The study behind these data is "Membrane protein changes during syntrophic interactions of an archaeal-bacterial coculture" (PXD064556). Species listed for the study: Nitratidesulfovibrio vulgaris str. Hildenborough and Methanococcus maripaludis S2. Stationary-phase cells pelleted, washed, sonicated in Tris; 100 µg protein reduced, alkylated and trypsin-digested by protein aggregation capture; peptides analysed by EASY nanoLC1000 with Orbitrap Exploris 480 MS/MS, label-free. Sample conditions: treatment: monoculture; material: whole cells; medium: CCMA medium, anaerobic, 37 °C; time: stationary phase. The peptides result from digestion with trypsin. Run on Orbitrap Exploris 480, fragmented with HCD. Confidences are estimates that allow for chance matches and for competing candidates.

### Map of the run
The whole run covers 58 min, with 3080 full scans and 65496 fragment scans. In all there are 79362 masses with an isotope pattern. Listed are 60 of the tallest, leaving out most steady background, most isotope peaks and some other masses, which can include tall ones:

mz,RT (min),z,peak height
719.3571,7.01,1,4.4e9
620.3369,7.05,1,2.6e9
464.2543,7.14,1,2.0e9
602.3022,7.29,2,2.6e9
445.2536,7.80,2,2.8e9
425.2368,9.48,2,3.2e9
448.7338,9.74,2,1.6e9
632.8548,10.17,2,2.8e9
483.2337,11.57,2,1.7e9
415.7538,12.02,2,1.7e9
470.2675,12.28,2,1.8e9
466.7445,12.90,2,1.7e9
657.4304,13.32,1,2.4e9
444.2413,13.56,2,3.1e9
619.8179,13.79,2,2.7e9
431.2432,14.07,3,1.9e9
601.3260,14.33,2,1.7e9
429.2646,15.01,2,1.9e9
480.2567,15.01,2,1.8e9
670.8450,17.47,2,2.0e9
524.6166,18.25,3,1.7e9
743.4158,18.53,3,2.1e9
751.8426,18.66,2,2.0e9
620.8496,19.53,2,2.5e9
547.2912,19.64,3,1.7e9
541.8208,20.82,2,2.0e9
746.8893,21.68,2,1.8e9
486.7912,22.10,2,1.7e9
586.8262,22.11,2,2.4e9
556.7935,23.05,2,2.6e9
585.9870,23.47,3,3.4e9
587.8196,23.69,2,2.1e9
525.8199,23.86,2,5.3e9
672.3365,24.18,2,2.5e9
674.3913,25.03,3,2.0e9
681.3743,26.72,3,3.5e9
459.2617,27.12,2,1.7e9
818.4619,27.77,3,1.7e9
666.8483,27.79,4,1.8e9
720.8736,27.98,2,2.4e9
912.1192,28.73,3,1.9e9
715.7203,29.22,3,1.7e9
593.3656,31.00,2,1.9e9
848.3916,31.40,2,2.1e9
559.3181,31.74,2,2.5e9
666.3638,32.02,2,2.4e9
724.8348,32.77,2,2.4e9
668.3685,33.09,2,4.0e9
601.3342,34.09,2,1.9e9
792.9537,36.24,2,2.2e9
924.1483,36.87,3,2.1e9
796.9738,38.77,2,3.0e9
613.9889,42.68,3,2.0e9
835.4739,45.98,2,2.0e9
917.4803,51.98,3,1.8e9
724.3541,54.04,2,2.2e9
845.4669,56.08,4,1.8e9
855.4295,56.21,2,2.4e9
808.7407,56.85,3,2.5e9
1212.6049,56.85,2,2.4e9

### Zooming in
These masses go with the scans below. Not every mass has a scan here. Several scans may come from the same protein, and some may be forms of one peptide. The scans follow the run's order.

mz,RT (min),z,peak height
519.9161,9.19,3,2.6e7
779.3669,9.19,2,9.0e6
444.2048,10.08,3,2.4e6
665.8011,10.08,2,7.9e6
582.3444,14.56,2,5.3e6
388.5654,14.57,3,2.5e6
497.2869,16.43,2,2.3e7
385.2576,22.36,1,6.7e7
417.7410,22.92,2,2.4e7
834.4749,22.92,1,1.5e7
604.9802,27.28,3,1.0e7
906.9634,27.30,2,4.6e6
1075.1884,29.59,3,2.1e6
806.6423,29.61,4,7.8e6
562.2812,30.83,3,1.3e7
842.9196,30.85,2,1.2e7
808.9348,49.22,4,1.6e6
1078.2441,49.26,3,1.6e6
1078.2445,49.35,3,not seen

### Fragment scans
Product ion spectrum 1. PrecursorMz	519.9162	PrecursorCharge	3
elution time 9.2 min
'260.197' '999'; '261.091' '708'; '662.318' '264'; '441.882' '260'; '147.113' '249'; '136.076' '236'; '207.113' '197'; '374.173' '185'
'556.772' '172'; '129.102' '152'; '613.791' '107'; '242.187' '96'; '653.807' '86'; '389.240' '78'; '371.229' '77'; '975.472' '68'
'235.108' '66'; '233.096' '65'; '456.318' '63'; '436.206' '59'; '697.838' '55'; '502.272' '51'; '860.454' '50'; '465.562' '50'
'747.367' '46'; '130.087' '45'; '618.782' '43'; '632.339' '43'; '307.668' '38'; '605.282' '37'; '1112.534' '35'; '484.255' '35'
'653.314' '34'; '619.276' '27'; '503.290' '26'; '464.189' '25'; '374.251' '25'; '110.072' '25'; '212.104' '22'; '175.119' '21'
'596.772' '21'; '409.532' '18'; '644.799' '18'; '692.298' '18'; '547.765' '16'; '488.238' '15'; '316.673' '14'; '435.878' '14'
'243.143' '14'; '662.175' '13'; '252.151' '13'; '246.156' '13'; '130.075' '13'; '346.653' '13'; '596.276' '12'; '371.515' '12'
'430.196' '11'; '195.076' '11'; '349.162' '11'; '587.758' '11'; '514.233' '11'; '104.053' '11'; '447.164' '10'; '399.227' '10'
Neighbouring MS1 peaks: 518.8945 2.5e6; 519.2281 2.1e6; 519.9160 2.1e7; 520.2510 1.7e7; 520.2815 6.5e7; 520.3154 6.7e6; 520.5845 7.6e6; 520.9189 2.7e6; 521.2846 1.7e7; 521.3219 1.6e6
Candidate sequences:
1) YAPNHDLDEEKAR: 0.99
Source protein: Conserved hypothetical archaeal protein (MMP1217, Q6LXX8)
Explained peaks:
110.072,imm(H)
136.076,imm(Y)
175.119,y1
207.113,a2
235.108,b2
243.143,y4-H2O^2+
246.156,y2
252.151,y4^2+
307.668,y5-H2O^2+
316.673,y5^2+
349.162,int. PNH
374.251,y3
409.532,y10^3+
441.882,y11^3+
464.189,int. PNHD
465.562,y12^3+
488.238,y8^2+
503.290,y4
547.765,y9-H2O^2+
556.772,y9^2+
605.282,y10-NH3^2+
613.791,y10^2+
632.339,y5
653.314,y11-H2O^2+
653.807,y11-NH3^2+
662.318,y11^2+
692.298,int. PNHDLD
697.838,y12^2+
747.367,y6
860.454,y7
975.472,y8
1112.534,y9

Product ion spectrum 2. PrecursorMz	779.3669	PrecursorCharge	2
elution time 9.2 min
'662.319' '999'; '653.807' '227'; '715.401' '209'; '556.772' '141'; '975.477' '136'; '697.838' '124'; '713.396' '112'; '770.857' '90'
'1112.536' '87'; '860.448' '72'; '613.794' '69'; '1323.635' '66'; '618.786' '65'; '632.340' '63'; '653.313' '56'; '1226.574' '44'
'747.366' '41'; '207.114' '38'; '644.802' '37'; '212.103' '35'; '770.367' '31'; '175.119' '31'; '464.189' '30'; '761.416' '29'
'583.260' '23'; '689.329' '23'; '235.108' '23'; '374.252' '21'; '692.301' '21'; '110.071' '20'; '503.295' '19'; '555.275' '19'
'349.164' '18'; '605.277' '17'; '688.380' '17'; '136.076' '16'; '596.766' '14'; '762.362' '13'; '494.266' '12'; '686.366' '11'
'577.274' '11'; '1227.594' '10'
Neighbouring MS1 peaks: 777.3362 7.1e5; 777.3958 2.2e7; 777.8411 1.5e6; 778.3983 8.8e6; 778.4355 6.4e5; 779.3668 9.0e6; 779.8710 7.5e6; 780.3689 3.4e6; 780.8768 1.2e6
The same neutral mass as scan 1, at another charge and at about the same time. Recurring here: that scan's y6, y7, y8, y9, y9^2+, y10^2+, y11^2+ and y12^2+.
Candidate sequences:
1) YAPNHDLDEEKAR: 0.99
Source protein: Conserved hypothetical archaeal protein (MMP1217, Q6LXX8)
Explained peaks:
110.071,imm(H)
136.076,imm(Y)
175.119,y1
207.114,a2
212.103,int. PN
235.108,b2
349.164,int. PNH
374.252,y3
464.189,int. PNHD
503.295,y4
556.772,y9^2+
577.274,int. PNHDL
583.260,b5
605.277,y10-NH3^2+
613.794,y10^2+
632.340,y5
653.313,y11-H2O^2+
653.807,y11-NH3^2+
662.319,y11^2+
689.329,y12-NH3^2+
692.301,int. PNHDLD
697.838,y12^2+
747.366,y6
770.367,precursor-H2O^2+
770.857,precursor-NH3^2+
860.448,y7
975.477,y8
1112.536,y9
1226.574,y10
1323.635,y11

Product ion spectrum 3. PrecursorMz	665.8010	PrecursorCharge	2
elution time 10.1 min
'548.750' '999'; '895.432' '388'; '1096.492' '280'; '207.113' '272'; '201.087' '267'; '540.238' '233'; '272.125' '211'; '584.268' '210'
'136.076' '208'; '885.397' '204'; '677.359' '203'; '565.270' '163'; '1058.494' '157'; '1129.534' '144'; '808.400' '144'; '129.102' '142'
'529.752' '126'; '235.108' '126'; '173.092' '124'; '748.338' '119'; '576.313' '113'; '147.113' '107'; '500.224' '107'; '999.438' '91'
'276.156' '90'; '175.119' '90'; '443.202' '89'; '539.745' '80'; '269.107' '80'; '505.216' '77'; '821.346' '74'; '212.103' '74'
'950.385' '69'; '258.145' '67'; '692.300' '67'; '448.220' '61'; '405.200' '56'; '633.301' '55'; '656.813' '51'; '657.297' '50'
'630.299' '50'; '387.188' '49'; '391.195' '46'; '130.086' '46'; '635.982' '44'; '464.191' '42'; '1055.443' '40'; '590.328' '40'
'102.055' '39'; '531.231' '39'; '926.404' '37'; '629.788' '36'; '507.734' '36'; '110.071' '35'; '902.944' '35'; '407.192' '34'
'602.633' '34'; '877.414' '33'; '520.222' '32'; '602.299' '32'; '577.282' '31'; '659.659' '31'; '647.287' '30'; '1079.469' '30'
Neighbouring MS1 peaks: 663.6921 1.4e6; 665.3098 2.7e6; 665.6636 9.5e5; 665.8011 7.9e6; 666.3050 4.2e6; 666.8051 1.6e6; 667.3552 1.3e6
Compared with scan 2, this peptide measures about 227.13 Da lighter. Shared peaks include that scan's b2. Moved by the same mass: that scan's y4 to 276.156 (y2 here), y5 to 405.200 (y3 here), y6 to 520.222 (y4 here), y8 to 748.338 (y6 here), y9 to 885.397 (y7 here).
Candidate sequences:
1) YAPNHDLDEEK: 0.99
Source protein: Conserved hypothetical archaeal protein (MMP1217, Q6LXX8)
Explained peaks:
102.055,imm(E)
110.071,imm(H)
129.102,y1-H2O
130.086,y1-NH3
136.076,imm(Y)
147.113,y1
207.113,a2
212.103,int. PN
235.108,b2
258.145,y2-H2O
276.156,y2
387.188,y3-H2O
405.200,y3
443.202,y7^2+
464.191,int. PNHD
500.224,y8^2+
520.222,y4
539.745,y9-H2O^2+
540.238,y9-NH3^2+
548.750,y9^2+
584.268,y10^2+
692.300,int. PNHDLD
748.338,y6
885.397,y7
926.404,b8
999.438,y8
1055.443,b9
1079.469,y9-NH3
1096.492,y9
Probably mixed in: AEAYSMTGKTDR [z=2] - y1 175.119, b2 201.087, b3 272.125, y3 391.195, y5 576.313, y6 677.359, y7 808.400, y8 895.432, y9 1058.494, y10 1129.534

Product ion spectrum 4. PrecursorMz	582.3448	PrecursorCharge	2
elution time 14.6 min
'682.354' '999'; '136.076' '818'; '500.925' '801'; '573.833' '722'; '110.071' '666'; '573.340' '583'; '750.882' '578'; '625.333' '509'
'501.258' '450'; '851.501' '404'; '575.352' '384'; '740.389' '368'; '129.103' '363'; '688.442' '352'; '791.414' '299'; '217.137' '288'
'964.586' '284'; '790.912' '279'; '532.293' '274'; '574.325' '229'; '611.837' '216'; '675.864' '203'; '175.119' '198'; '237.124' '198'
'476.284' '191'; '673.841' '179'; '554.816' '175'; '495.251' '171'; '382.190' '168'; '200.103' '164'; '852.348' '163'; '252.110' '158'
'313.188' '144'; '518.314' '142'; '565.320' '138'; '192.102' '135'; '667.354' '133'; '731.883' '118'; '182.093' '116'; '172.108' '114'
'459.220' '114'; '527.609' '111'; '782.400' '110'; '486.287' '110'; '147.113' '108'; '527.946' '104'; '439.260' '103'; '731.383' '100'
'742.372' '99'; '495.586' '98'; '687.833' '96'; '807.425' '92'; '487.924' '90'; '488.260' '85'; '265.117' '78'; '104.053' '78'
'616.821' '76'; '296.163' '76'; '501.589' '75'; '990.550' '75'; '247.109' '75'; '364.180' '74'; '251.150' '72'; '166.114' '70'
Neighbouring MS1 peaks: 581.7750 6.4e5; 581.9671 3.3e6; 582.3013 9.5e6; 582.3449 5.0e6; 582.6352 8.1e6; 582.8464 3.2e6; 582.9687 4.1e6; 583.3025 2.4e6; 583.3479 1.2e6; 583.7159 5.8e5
Candidate sequences:
1) QALYIVSNKK: 0.99
Source protein: Conserved hypothetical archaeal protein (MMP1217, Q6LXX8)
Explained peaks:
129.103,y1-H2O
136.076,imm(Y)
147.113,y1
172.108,a2
182.093,b2-H2O
200.103,b2
296.163,b3-NH3
313.188,b3
476.284,y4
518.314,y9^2+
573.340,precursor-H2O^2+
573.833,precursor-NH3^2+
575.352,y5
688.442,y6
851.501,y7
964.586,y8

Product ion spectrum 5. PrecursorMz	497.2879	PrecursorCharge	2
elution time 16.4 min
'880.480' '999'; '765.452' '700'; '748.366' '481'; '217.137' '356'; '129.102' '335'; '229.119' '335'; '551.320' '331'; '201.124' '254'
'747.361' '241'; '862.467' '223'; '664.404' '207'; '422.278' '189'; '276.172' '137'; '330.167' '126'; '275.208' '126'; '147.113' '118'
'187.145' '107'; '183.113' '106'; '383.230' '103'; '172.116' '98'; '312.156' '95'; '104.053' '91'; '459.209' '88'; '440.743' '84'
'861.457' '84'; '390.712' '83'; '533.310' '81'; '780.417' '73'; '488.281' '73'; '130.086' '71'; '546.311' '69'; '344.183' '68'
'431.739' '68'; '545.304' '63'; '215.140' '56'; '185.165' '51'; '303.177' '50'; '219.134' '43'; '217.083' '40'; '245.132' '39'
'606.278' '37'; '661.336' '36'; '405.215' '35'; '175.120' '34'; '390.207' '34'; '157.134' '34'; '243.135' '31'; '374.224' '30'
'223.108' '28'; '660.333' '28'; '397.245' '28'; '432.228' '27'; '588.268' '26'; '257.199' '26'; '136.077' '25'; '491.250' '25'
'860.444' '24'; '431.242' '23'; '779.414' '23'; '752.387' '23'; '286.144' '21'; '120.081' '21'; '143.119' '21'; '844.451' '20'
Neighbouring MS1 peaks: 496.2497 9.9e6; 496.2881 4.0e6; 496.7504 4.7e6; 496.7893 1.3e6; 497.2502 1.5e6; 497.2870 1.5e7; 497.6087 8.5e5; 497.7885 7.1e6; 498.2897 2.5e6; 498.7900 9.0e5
Candidate sequences:
1) IDTIEFKK: 0.50
2) IDTLEFKK: 0.50
Mass alone cannot separate the I and L versions.
Source protein: Conserved hypothetical archaeal protein (MMP1217, Q6LXX8)
Explained peaks, assuming the first:
120.081,imm(F)
129.102,y1-H2O
130.086,y1-NH3
147.113,y1
187.145,int. TI-CO
201.124,a2
215.140,int. TI
217.083,int. DT
229.119,b2
243.135,int. IE
257.199,y2-H2O
275.208,y2
276.172,int. FK
312.156,b3-H2O
330.167,b3
344.183,int. TIE
374.224,y6-H2O^2+
383.230,y6^2+
405.215,int. EFK
422.278,y3
431.739,y7-H2O^2+
432.228,y7-NH3^2+
440.743,y7^2+
459.209,int. DTIE
488.281,precursor-H2O^2+
491.250,int. TIEF
533.310,y4-H2O
551.320,y4
664.404,y5
765.452,y6
862.467,y7-H2O
880.480,y7
Probably mixed in: MISDLEQR [z=2] - y1 175.120, b2 245.132, y2 303.177, y4 545.304, y5 660.333, y6 747.361, y7 860.444

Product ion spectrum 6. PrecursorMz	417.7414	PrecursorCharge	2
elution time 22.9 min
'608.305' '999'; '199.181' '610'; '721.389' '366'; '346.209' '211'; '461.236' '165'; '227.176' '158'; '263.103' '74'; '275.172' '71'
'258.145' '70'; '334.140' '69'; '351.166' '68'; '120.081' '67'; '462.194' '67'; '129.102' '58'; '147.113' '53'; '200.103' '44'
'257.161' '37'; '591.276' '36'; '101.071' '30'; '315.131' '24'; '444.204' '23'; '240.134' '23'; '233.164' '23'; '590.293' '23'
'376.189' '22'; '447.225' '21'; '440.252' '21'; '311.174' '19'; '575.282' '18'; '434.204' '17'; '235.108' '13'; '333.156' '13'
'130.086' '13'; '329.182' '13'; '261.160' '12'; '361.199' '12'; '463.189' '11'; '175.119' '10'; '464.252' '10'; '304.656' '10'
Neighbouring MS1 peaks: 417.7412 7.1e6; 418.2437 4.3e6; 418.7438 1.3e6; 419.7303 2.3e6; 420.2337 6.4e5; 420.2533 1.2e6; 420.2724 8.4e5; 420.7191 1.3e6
Candidate sequences:
1) LLFDAQK: 0.99
Source protein: Conserved hypothetical archaeal protein (MMP1217, Q6LXX8)
Explained peaks:
101.071,imm(Q)
120.081,imm(F)
129.102,y1-H2O
130.086,y1-NH3
147.113,y1
199.181,a2
200.103,int. AQ
227.176,b2
233.164,int. LF-CO
235.108,int. FD-CO
257.161,y2-H2O
258.145,y2-NH3
261.160,int. LF
263.103,int. FD
275.172,y2
304.656,y5^2+
315.131,int. DAQ
329.182,y3-NH3
334.140,int. FDA
346.209,y3
361.199,y6^2+
376.189,int. LFD
447.225,int. LFDA
461.236,y4
590.293,y5-H2O
591.276,y5-NH3
608.305,y5
721.389,y6

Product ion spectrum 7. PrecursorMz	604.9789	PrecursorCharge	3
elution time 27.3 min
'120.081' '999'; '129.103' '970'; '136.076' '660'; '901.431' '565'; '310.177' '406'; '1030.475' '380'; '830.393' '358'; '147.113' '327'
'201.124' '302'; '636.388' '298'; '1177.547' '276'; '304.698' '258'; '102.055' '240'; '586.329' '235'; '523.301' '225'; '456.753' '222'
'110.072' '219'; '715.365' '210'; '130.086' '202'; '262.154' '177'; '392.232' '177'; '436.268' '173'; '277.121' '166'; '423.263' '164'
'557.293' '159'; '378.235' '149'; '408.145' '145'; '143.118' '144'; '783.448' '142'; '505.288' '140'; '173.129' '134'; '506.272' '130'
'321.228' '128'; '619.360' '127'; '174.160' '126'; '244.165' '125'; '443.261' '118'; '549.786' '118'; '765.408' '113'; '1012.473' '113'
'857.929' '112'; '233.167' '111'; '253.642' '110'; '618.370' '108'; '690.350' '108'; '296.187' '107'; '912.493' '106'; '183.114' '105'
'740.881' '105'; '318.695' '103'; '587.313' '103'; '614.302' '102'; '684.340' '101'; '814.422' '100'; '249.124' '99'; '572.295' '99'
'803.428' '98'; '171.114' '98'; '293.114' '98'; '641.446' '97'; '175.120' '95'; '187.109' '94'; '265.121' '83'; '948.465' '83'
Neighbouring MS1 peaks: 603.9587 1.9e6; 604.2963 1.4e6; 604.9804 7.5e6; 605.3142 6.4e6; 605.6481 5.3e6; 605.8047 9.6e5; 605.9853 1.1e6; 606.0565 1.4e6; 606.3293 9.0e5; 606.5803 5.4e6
Candidate sequences:
1) KAVHSLFEADEYLYK: 0.99
Source protein: Conserved hypothetical archaeal protein (MMP1217, Q6LXX8)
Explained peaks:
102.055,imm(E)
110.072,imm(H)
120.081,imm(F)
129.103,y1-H2O
130.086,y1-NH3
136.076,imm(Y)
143.118,int. AV-CO
147.113,y1
171.114,int. AV
173.129,int. SL-CO
183.114,b2-NH3
201.124,int. SL
249.124,int. FE-CO
253.642,b5-NH3^2+
262.154,b5^2+
265.121,int. EY-CO
277.121,int. FE
293.114,int. EY
310.177,y2
318.695,b6^2+
392.232,b7^2+
408.145,int. DEY
423.263,y3
436.268,b4
456.753,b8^2+
505.288,b5-H2O
506.272,b5-NH3
523.301,b5
549.786,b10^2+
586.329,y4
614.302,b11^2+
618.370,b6-H2O
619.360,b6-NH3
636.388,b6
715.365,y5
783.448,b7
830.393,y6
901.431,y7
912.493,b8
1012.473,y8-H2O
1030.475,y8
1177.547,y9

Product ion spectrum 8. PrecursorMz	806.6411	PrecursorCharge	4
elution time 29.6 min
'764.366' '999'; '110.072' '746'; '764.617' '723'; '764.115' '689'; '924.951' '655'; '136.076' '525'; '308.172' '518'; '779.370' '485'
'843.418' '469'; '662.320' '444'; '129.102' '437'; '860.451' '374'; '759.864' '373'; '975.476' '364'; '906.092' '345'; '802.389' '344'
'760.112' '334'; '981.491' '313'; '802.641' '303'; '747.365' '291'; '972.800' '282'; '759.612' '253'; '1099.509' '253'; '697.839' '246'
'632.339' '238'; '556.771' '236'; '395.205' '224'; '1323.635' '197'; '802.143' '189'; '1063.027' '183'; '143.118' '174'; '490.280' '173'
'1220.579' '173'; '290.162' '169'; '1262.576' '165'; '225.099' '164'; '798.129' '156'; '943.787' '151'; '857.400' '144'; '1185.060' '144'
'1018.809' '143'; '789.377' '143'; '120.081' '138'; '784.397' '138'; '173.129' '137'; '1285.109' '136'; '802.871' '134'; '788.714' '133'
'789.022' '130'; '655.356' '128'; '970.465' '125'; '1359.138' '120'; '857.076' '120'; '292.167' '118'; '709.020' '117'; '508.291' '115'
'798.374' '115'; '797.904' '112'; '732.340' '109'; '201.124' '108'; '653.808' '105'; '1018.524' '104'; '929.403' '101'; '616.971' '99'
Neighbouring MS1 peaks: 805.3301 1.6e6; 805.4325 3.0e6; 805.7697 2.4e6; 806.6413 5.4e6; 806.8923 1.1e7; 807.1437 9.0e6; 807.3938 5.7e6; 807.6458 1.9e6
Against scan 1, this peptide measures about 1665.81 Da heavier. Recurring here: that scan's y5, y6, y7, y8, y9^2+, y11^2+ and y12^2+.
Candidate sequences:
1) AVHSLFEADEYLYKYAPNHDLDEEKAR: 0.99
Source protein: Conserved hypothetical archaeal protein (MMP1217, Q6LXX8)
Explained peaks:
110.072,imm(H)
120.081,imm(F)
136.076,imm(Y)
143.118,a2
173.129,int. SL-CO
201.124,int. SL
225.099,int. HS
290.162,b3-H2O
292.167,int. YK
308.172,b3
395.205,b4
490.280,b5-H2O
508.291,b5
556.771,y9^2+
616.971,y15^3+
632.339,y5
653.808,y11-NH3^2+
655.356,b6
662.320,y11^2+
697.839,y12^2+
709.020,y17^3+
747.365,y6
764.115,y25^4+
764.366,y25^4+ isotope
764.617,y25^4+ 2nd isotope
779.370,y13^2+
784.397,b7
802.143,precursor-H2O^4+
802.389,precursor-NH3^4+
802.641,precursor-NH3^4+ isotope
843.418,y14^2+
857.076,y21^3+
860.451,y7
906.092,y22^3+
924.951,y15^2+
943.787,y23^3+
970.465,b9
972.800,y24^3+
975.476,y8
981.491,y16^2+
1063.027,y17^2+
1099.509,b10
1185.060,y19^2+
1220.579,y20^2+
1262.576,b11
1285.109,y21^2+
1323.635,y11

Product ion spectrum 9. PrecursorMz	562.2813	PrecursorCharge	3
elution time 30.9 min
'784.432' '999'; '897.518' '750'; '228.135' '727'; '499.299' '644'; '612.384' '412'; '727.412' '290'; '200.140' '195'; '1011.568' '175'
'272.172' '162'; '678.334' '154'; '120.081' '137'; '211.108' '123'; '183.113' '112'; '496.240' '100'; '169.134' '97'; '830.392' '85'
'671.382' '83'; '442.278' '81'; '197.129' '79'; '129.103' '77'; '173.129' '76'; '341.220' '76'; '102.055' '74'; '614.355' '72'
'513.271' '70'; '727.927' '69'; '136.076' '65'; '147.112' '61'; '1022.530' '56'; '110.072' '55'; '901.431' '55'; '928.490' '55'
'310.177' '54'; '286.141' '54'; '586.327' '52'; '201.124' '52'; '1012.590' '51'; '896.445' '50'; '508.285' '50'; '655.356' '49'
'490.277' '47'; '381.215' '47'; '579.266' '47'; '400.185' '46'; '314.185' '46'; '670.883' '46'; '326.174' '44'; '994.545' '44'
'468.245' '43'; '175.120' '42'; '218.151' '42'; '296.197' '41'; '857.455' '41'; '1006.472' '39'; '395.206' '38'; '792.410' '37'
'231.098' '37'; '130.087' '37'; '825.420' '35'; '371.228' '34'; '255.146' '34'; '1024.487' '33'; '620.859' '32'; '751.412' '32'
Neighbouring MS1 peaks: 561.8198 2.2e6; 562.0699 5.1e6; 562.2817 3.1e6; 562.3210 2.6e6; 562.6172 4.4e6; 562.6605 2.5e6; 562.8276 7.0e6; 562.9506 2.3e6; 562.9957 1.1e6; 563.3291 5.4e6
Compared with scan 7, the neutral mass is about 128.09 Da lighter. The peaks in common include that scan's y1, y2, y4, y6 and y7. Shifted by that mass: that scan's b5 to 395.206 (b4 here), b6 to 508.285 (b5 here), b7 to 655.356 (b6 here).
Candidate sequences:
1) AVHSLFEADEYLYK: 0.90
Source protein: Conserved hypothetical archaeal protein (MMP1217, Q6LXX8)
Explained peaks:
102.055,imm(E)
110.072,imm(H)
120.081,imm(F)
129.103,y1-H2O
130.087,y1-NH3
136.076,imm(Y)
147.112,y1
310.177,y2
395.206,b4
490.277,b5-H2O
508.285,b5
586.327,y4
655.356,b6
830.392,y6
901.431,y7

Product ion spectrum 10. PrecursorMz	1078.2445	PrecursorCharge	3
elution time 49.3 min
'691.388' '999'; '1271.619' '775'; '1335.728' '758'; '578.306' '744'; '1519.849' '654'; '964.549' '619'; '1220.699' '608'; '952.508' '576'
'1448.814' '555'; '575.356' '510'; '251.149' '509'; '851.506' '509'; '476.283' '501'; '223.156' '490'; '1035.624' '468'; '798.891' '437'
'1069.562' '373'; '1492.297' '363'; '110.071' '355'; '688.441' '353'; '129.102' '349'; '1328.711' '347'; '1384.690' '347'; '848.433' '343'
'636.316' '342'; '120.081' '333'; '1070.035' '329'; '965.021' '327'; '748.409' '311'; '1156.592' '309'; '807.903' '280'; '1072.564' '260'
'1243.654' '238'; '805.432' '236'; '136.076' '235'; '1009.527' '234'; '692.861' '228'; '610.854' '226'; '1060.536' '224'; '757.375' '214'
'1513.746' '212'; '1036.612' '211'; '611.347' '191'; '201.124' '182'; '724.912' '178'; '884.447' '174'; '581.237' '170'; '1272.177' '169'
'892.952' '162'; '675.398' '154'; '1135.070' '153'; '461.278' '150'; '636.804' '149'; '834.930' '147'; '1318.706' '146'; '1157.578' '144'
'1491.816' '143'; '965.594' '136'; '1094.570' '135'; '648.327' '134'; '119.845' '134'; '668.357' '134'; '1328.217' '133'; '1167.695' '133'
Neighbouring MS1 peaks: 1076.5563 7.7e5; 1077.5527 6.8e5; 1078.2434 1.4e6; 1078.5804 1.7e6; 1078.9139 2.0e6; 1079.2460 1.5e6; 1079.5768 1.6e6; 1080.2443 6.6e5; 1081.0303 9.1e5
Compared with scan 4, this peptide measures about 2069.04 Da heavier. Recurring here: that scan's y4, y5, y6 and y7.
Candidate sequences:
1) HINNVLGGFGFDIETVALDGQALYIVSNKK: 0.99
Source protein: Conserved hypothetical archaeal protein (MMP1217, Q6LXX8)
Explained peaks:
110.071,imm(H)
120.081,imm(F)
129.102,y1-H2O
136.076,imm(Y)
201.124,int. TV
223.156,a2
251.149,b2
461.278,int. ALYI
476.283,y4
575.356,y5
578.306,b5
610.854,y11^2+
636.316,b12^2+
688.441,y6
691.388,b6
692.861,b13^2+
724.912,y13^2+
748.409,b7
757.375,b14^2+
798.891,b15-H2O^2+
805.432,b8
807.903,b15^2+
848.433,b16-H2O^2+
851.506,y7
884.447,b17-NH3^2+
892.952,b17^2+
952.508,b9
1009.527,b10
1035.624,y9
1072.564,precursor-NH3^3+
1135.070,b22^2+
1156.592,b11
1220.699,y11
1271.619,b12
1318.706,y12-NH3
1328.217,y25^2+
1328.711,y25^2+ isotope
1335.728,y12
1384.690,b13
1448.814,y13
1513.746,b14
1519.849,y14

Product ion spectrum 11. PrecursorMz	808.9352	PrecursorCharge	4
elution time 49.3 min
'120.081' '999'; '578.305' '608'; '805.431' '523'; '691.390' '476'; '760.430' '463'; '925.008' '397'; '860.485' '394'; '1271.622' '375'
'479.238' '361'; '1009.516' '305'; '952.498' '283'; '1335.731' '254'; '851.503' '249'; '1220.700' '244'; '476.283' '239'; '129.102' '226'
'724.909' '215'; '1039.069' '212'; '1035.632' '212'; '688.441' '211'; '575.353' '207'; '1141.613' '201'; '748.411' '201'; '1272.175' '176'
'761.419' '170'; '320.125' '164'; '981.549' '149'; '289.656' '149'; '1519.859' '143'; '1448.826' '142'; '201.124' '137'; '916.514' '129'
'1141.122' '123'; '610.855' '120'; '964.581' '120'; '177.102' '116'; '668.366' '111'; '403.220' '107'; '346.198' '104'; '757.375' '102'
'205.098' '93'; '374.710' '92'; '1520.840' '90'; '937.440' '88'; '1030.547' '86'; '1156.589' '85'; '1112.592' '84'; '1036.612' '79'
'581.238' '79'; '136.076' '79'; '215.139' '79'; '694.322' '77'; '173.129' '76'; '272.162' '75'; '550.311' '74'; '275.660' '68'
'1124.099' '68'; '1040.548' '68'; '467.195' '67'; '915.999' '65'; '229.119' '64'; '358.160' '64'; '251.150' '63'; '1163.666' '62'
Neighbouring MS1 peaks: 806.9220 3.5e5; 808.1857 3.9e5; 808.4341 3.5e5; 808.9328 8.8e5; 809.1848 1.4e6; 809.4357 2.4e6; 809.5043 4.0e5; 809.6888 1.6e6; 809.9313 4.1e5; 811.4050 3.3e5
The same neutral mass as scan 10, at another charge and at about the same time. The peaks in common include scan 10's y7, y9, y11, y11^2+, y12, y13, y13^2+ and y14.
Candidate sequences:
1) HINNVLGGFGFDIETVALDGQALYIVSNKK: 0.99
Source protein: Conserved hypothetical archaeal protein (MMP1217, Q6LXX8)
Explained peaks:
120.081,imm(F)
129.102,y1-H2O
136.076,imm(Y)
173.129,int. TV-CO
177.102,int. GF-CO
201.124,int. TV
205.098,int. GF
229.119,int. DI
251.150,b2
272.162,int. TVA
289.656,b5^2+
320.125,int. GFD
346.198,b6^2+
358.160,int. DIE
374.710,b7^2+
403.220,b8^2+
467.195,int. FGFD
476.283,y4
479.238,b4
550.311,a5
575.353,y5
578.305,b5
610.855,y11^2+
668.366,y12^2+
688.441,y6
691.390,b6
724.909,y13^2+
748.411,b7
757.375,b14^2+
760.430,y14^2+
805.431,b8
851.503,y7
860.485,y16^2+
915.999,y17-H2O^2+
925.008,y17^2+
952.498,b9
964.581,y8
981.549,y18^2+
1009.516,b10
1030.547,y19-NH3^2+
1035.632,y9
1039.069,y19^2+
1112.592,y20^2+
1141.122,y21^2+
1156.589,b11
1163.666,y10
1220.700,y11
1271.622,b12
1335.731,y12
1448.826,y13
1519.859,y14

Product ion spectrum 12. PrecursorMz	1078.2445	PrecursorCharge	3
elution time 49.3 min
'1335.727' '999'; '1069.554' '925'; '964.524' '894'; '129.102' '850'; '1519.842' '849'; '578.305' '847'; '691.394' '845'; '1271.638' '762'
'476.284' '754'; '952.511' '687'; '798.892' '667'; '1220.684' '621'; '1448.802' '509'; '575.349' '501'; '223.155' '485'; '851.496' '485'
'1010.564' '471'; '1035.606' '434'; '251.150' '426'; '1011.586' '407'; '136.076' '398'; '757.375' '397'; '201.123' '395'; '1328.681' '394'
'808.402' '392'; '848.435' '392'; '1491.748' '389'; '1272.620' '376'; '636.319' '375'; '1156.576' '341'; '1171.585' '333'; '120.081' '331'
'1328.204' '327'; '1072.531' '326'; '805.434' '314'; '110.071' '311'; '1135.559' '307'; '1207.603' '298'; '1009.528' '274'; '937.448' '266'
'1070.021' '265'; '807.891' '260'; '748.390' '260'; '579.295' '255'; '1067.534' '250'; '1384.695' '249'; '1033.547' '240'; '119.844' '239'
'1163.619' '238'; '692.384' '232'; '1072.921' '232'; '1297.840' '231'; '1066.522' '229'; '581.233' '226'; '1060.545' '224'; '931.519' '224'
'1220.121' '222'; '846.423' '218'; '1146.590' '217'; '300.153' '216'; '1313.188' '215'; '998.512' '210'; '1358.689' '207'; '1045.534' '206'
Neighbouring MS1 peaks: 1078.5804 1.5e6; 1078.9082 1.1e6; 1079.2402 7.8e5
The same precursor as scan 10 and at about the same time. The peaks in common include scan 10's y5, y7, y9, y11, y12, y13, y14 and y25^2+.
Candidate sequences:
1) HINNVLGGFGFDIETVALDGQALYIVSNKK: 0.99
Source protein: Conserved hypothetical archaeal protein (MMP1217, Q6LXX8)
Explained peaks:
110.071,imm(H)
120.081,imm(F)
129.102,y1-H2O
136.076,imm(Y)
201.123,int. TV
223.155,a2
251.150,b2
300.153,int. ALD
476.284,y4
575.349,y5
578.305,b5
636.319,b12^2+
691.394,b6
757.375,b14^2+
798.892,b15-H2O^2+
805.434,b8
807.891,b15^2+
848.435,b16-H2O^2+
851.496,y7
952.511,b9
998.512,b19-NH3^2+
1009.528,b10
1035.606,y9
1156.576,b11
1220.684,y11
1271.638,b12
1328.204,y25^2+
1335.727,y12
1384.695,b13
1448.802,y13
1519.842,y14

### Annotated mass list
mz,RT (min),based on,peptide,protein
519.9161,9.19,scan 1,YAPNHDLDEEKAR,Conserved hypothetical archaeal protein (Q6LXX8)
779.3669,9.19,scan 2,YAPNHDLDEEKAR,Conserved hypothetical archaeal protein (Q6LXX8)
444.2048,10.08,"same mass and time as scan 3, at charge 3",YAPNHDLDEEK,Conserved hypothetical archaeal protein (Q6LXX8)
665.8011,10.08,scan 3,YAPNHDLDEEK,Conserved hypothetical archaeal protein (Q6LXX8)
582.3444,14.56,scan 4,QALYIVSNKK,Conserved hypothetical archaeal protein (Q6LXX8)
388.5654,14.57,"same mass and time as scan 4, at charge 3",QALYIVSNKK,Conserved hypothetical archaeal protein (Q6LXX8)
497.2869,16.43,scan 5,IDTIEFKK (I or L uncertain),Conserved hypothetical archaeal protein (Q6LXX8)
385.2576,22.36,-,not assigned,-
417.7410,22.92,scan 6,LLFDAQK,Conserved hypothetical archaeal protein (Q6LXX8)
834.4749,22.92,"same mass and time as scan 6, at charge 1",LLFDAQK,Conserved hypothetical archaeal protein (Q6LXX8)
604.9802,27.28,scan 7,KAVHSLFEADEYLYK,Conserved hypothetical archaeal protein (Q6LXX8)
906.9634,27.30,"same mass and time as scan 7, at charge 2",KAVHSLFEADEYLYK,Conserved hypothetical archaeal protein (Q6LXX8)
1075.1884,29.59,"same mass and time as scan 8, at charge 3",AVHSLFEADEYLYKYAPNHDLDEEKAR,Conserved hypothetical archaeal protein (Q6LXX8)
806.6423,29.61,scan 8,AVHSLFEADEYLYKYAPNHDLDEEKAR,Conserved hypothetical archaeal protein (Q6LXX8)
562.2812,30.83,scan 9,AVHSLFEADEYLYK,Conserved hypothetical archaeal protein (Q6LXX8)
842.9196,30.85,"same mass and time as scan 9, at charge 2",AVHSLFEADEYLYK,Conserved hypothetical archaeal protein (Q6LXX8)
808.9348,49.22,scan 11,HINNVLGGFGFDIETVALDGQALYIVSNKK,Conserved hypothetical archaeal protein (Q6LXX8)
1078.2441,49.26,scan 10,HINNVLGGFGFDIETVALDGQALYIVSNKK,Conserved hypothetical archaeal protein (Q6LXX8)
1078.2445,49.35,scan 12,HINNVLGGFGFDIETVALDGQALYIVSNKK,Conserved hypothetical archaeal protein (Q6LXX8)

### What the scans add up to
- Scans 1, 2, 3, 4, 5, 6, 7, 8, 9, 10, 11 and 12: 9 peptides of Conserved hypothetical archaeal protein (MMP1217, Q6LXX8). These scans cover residues 47-81 and 86-122 of its 219 residues.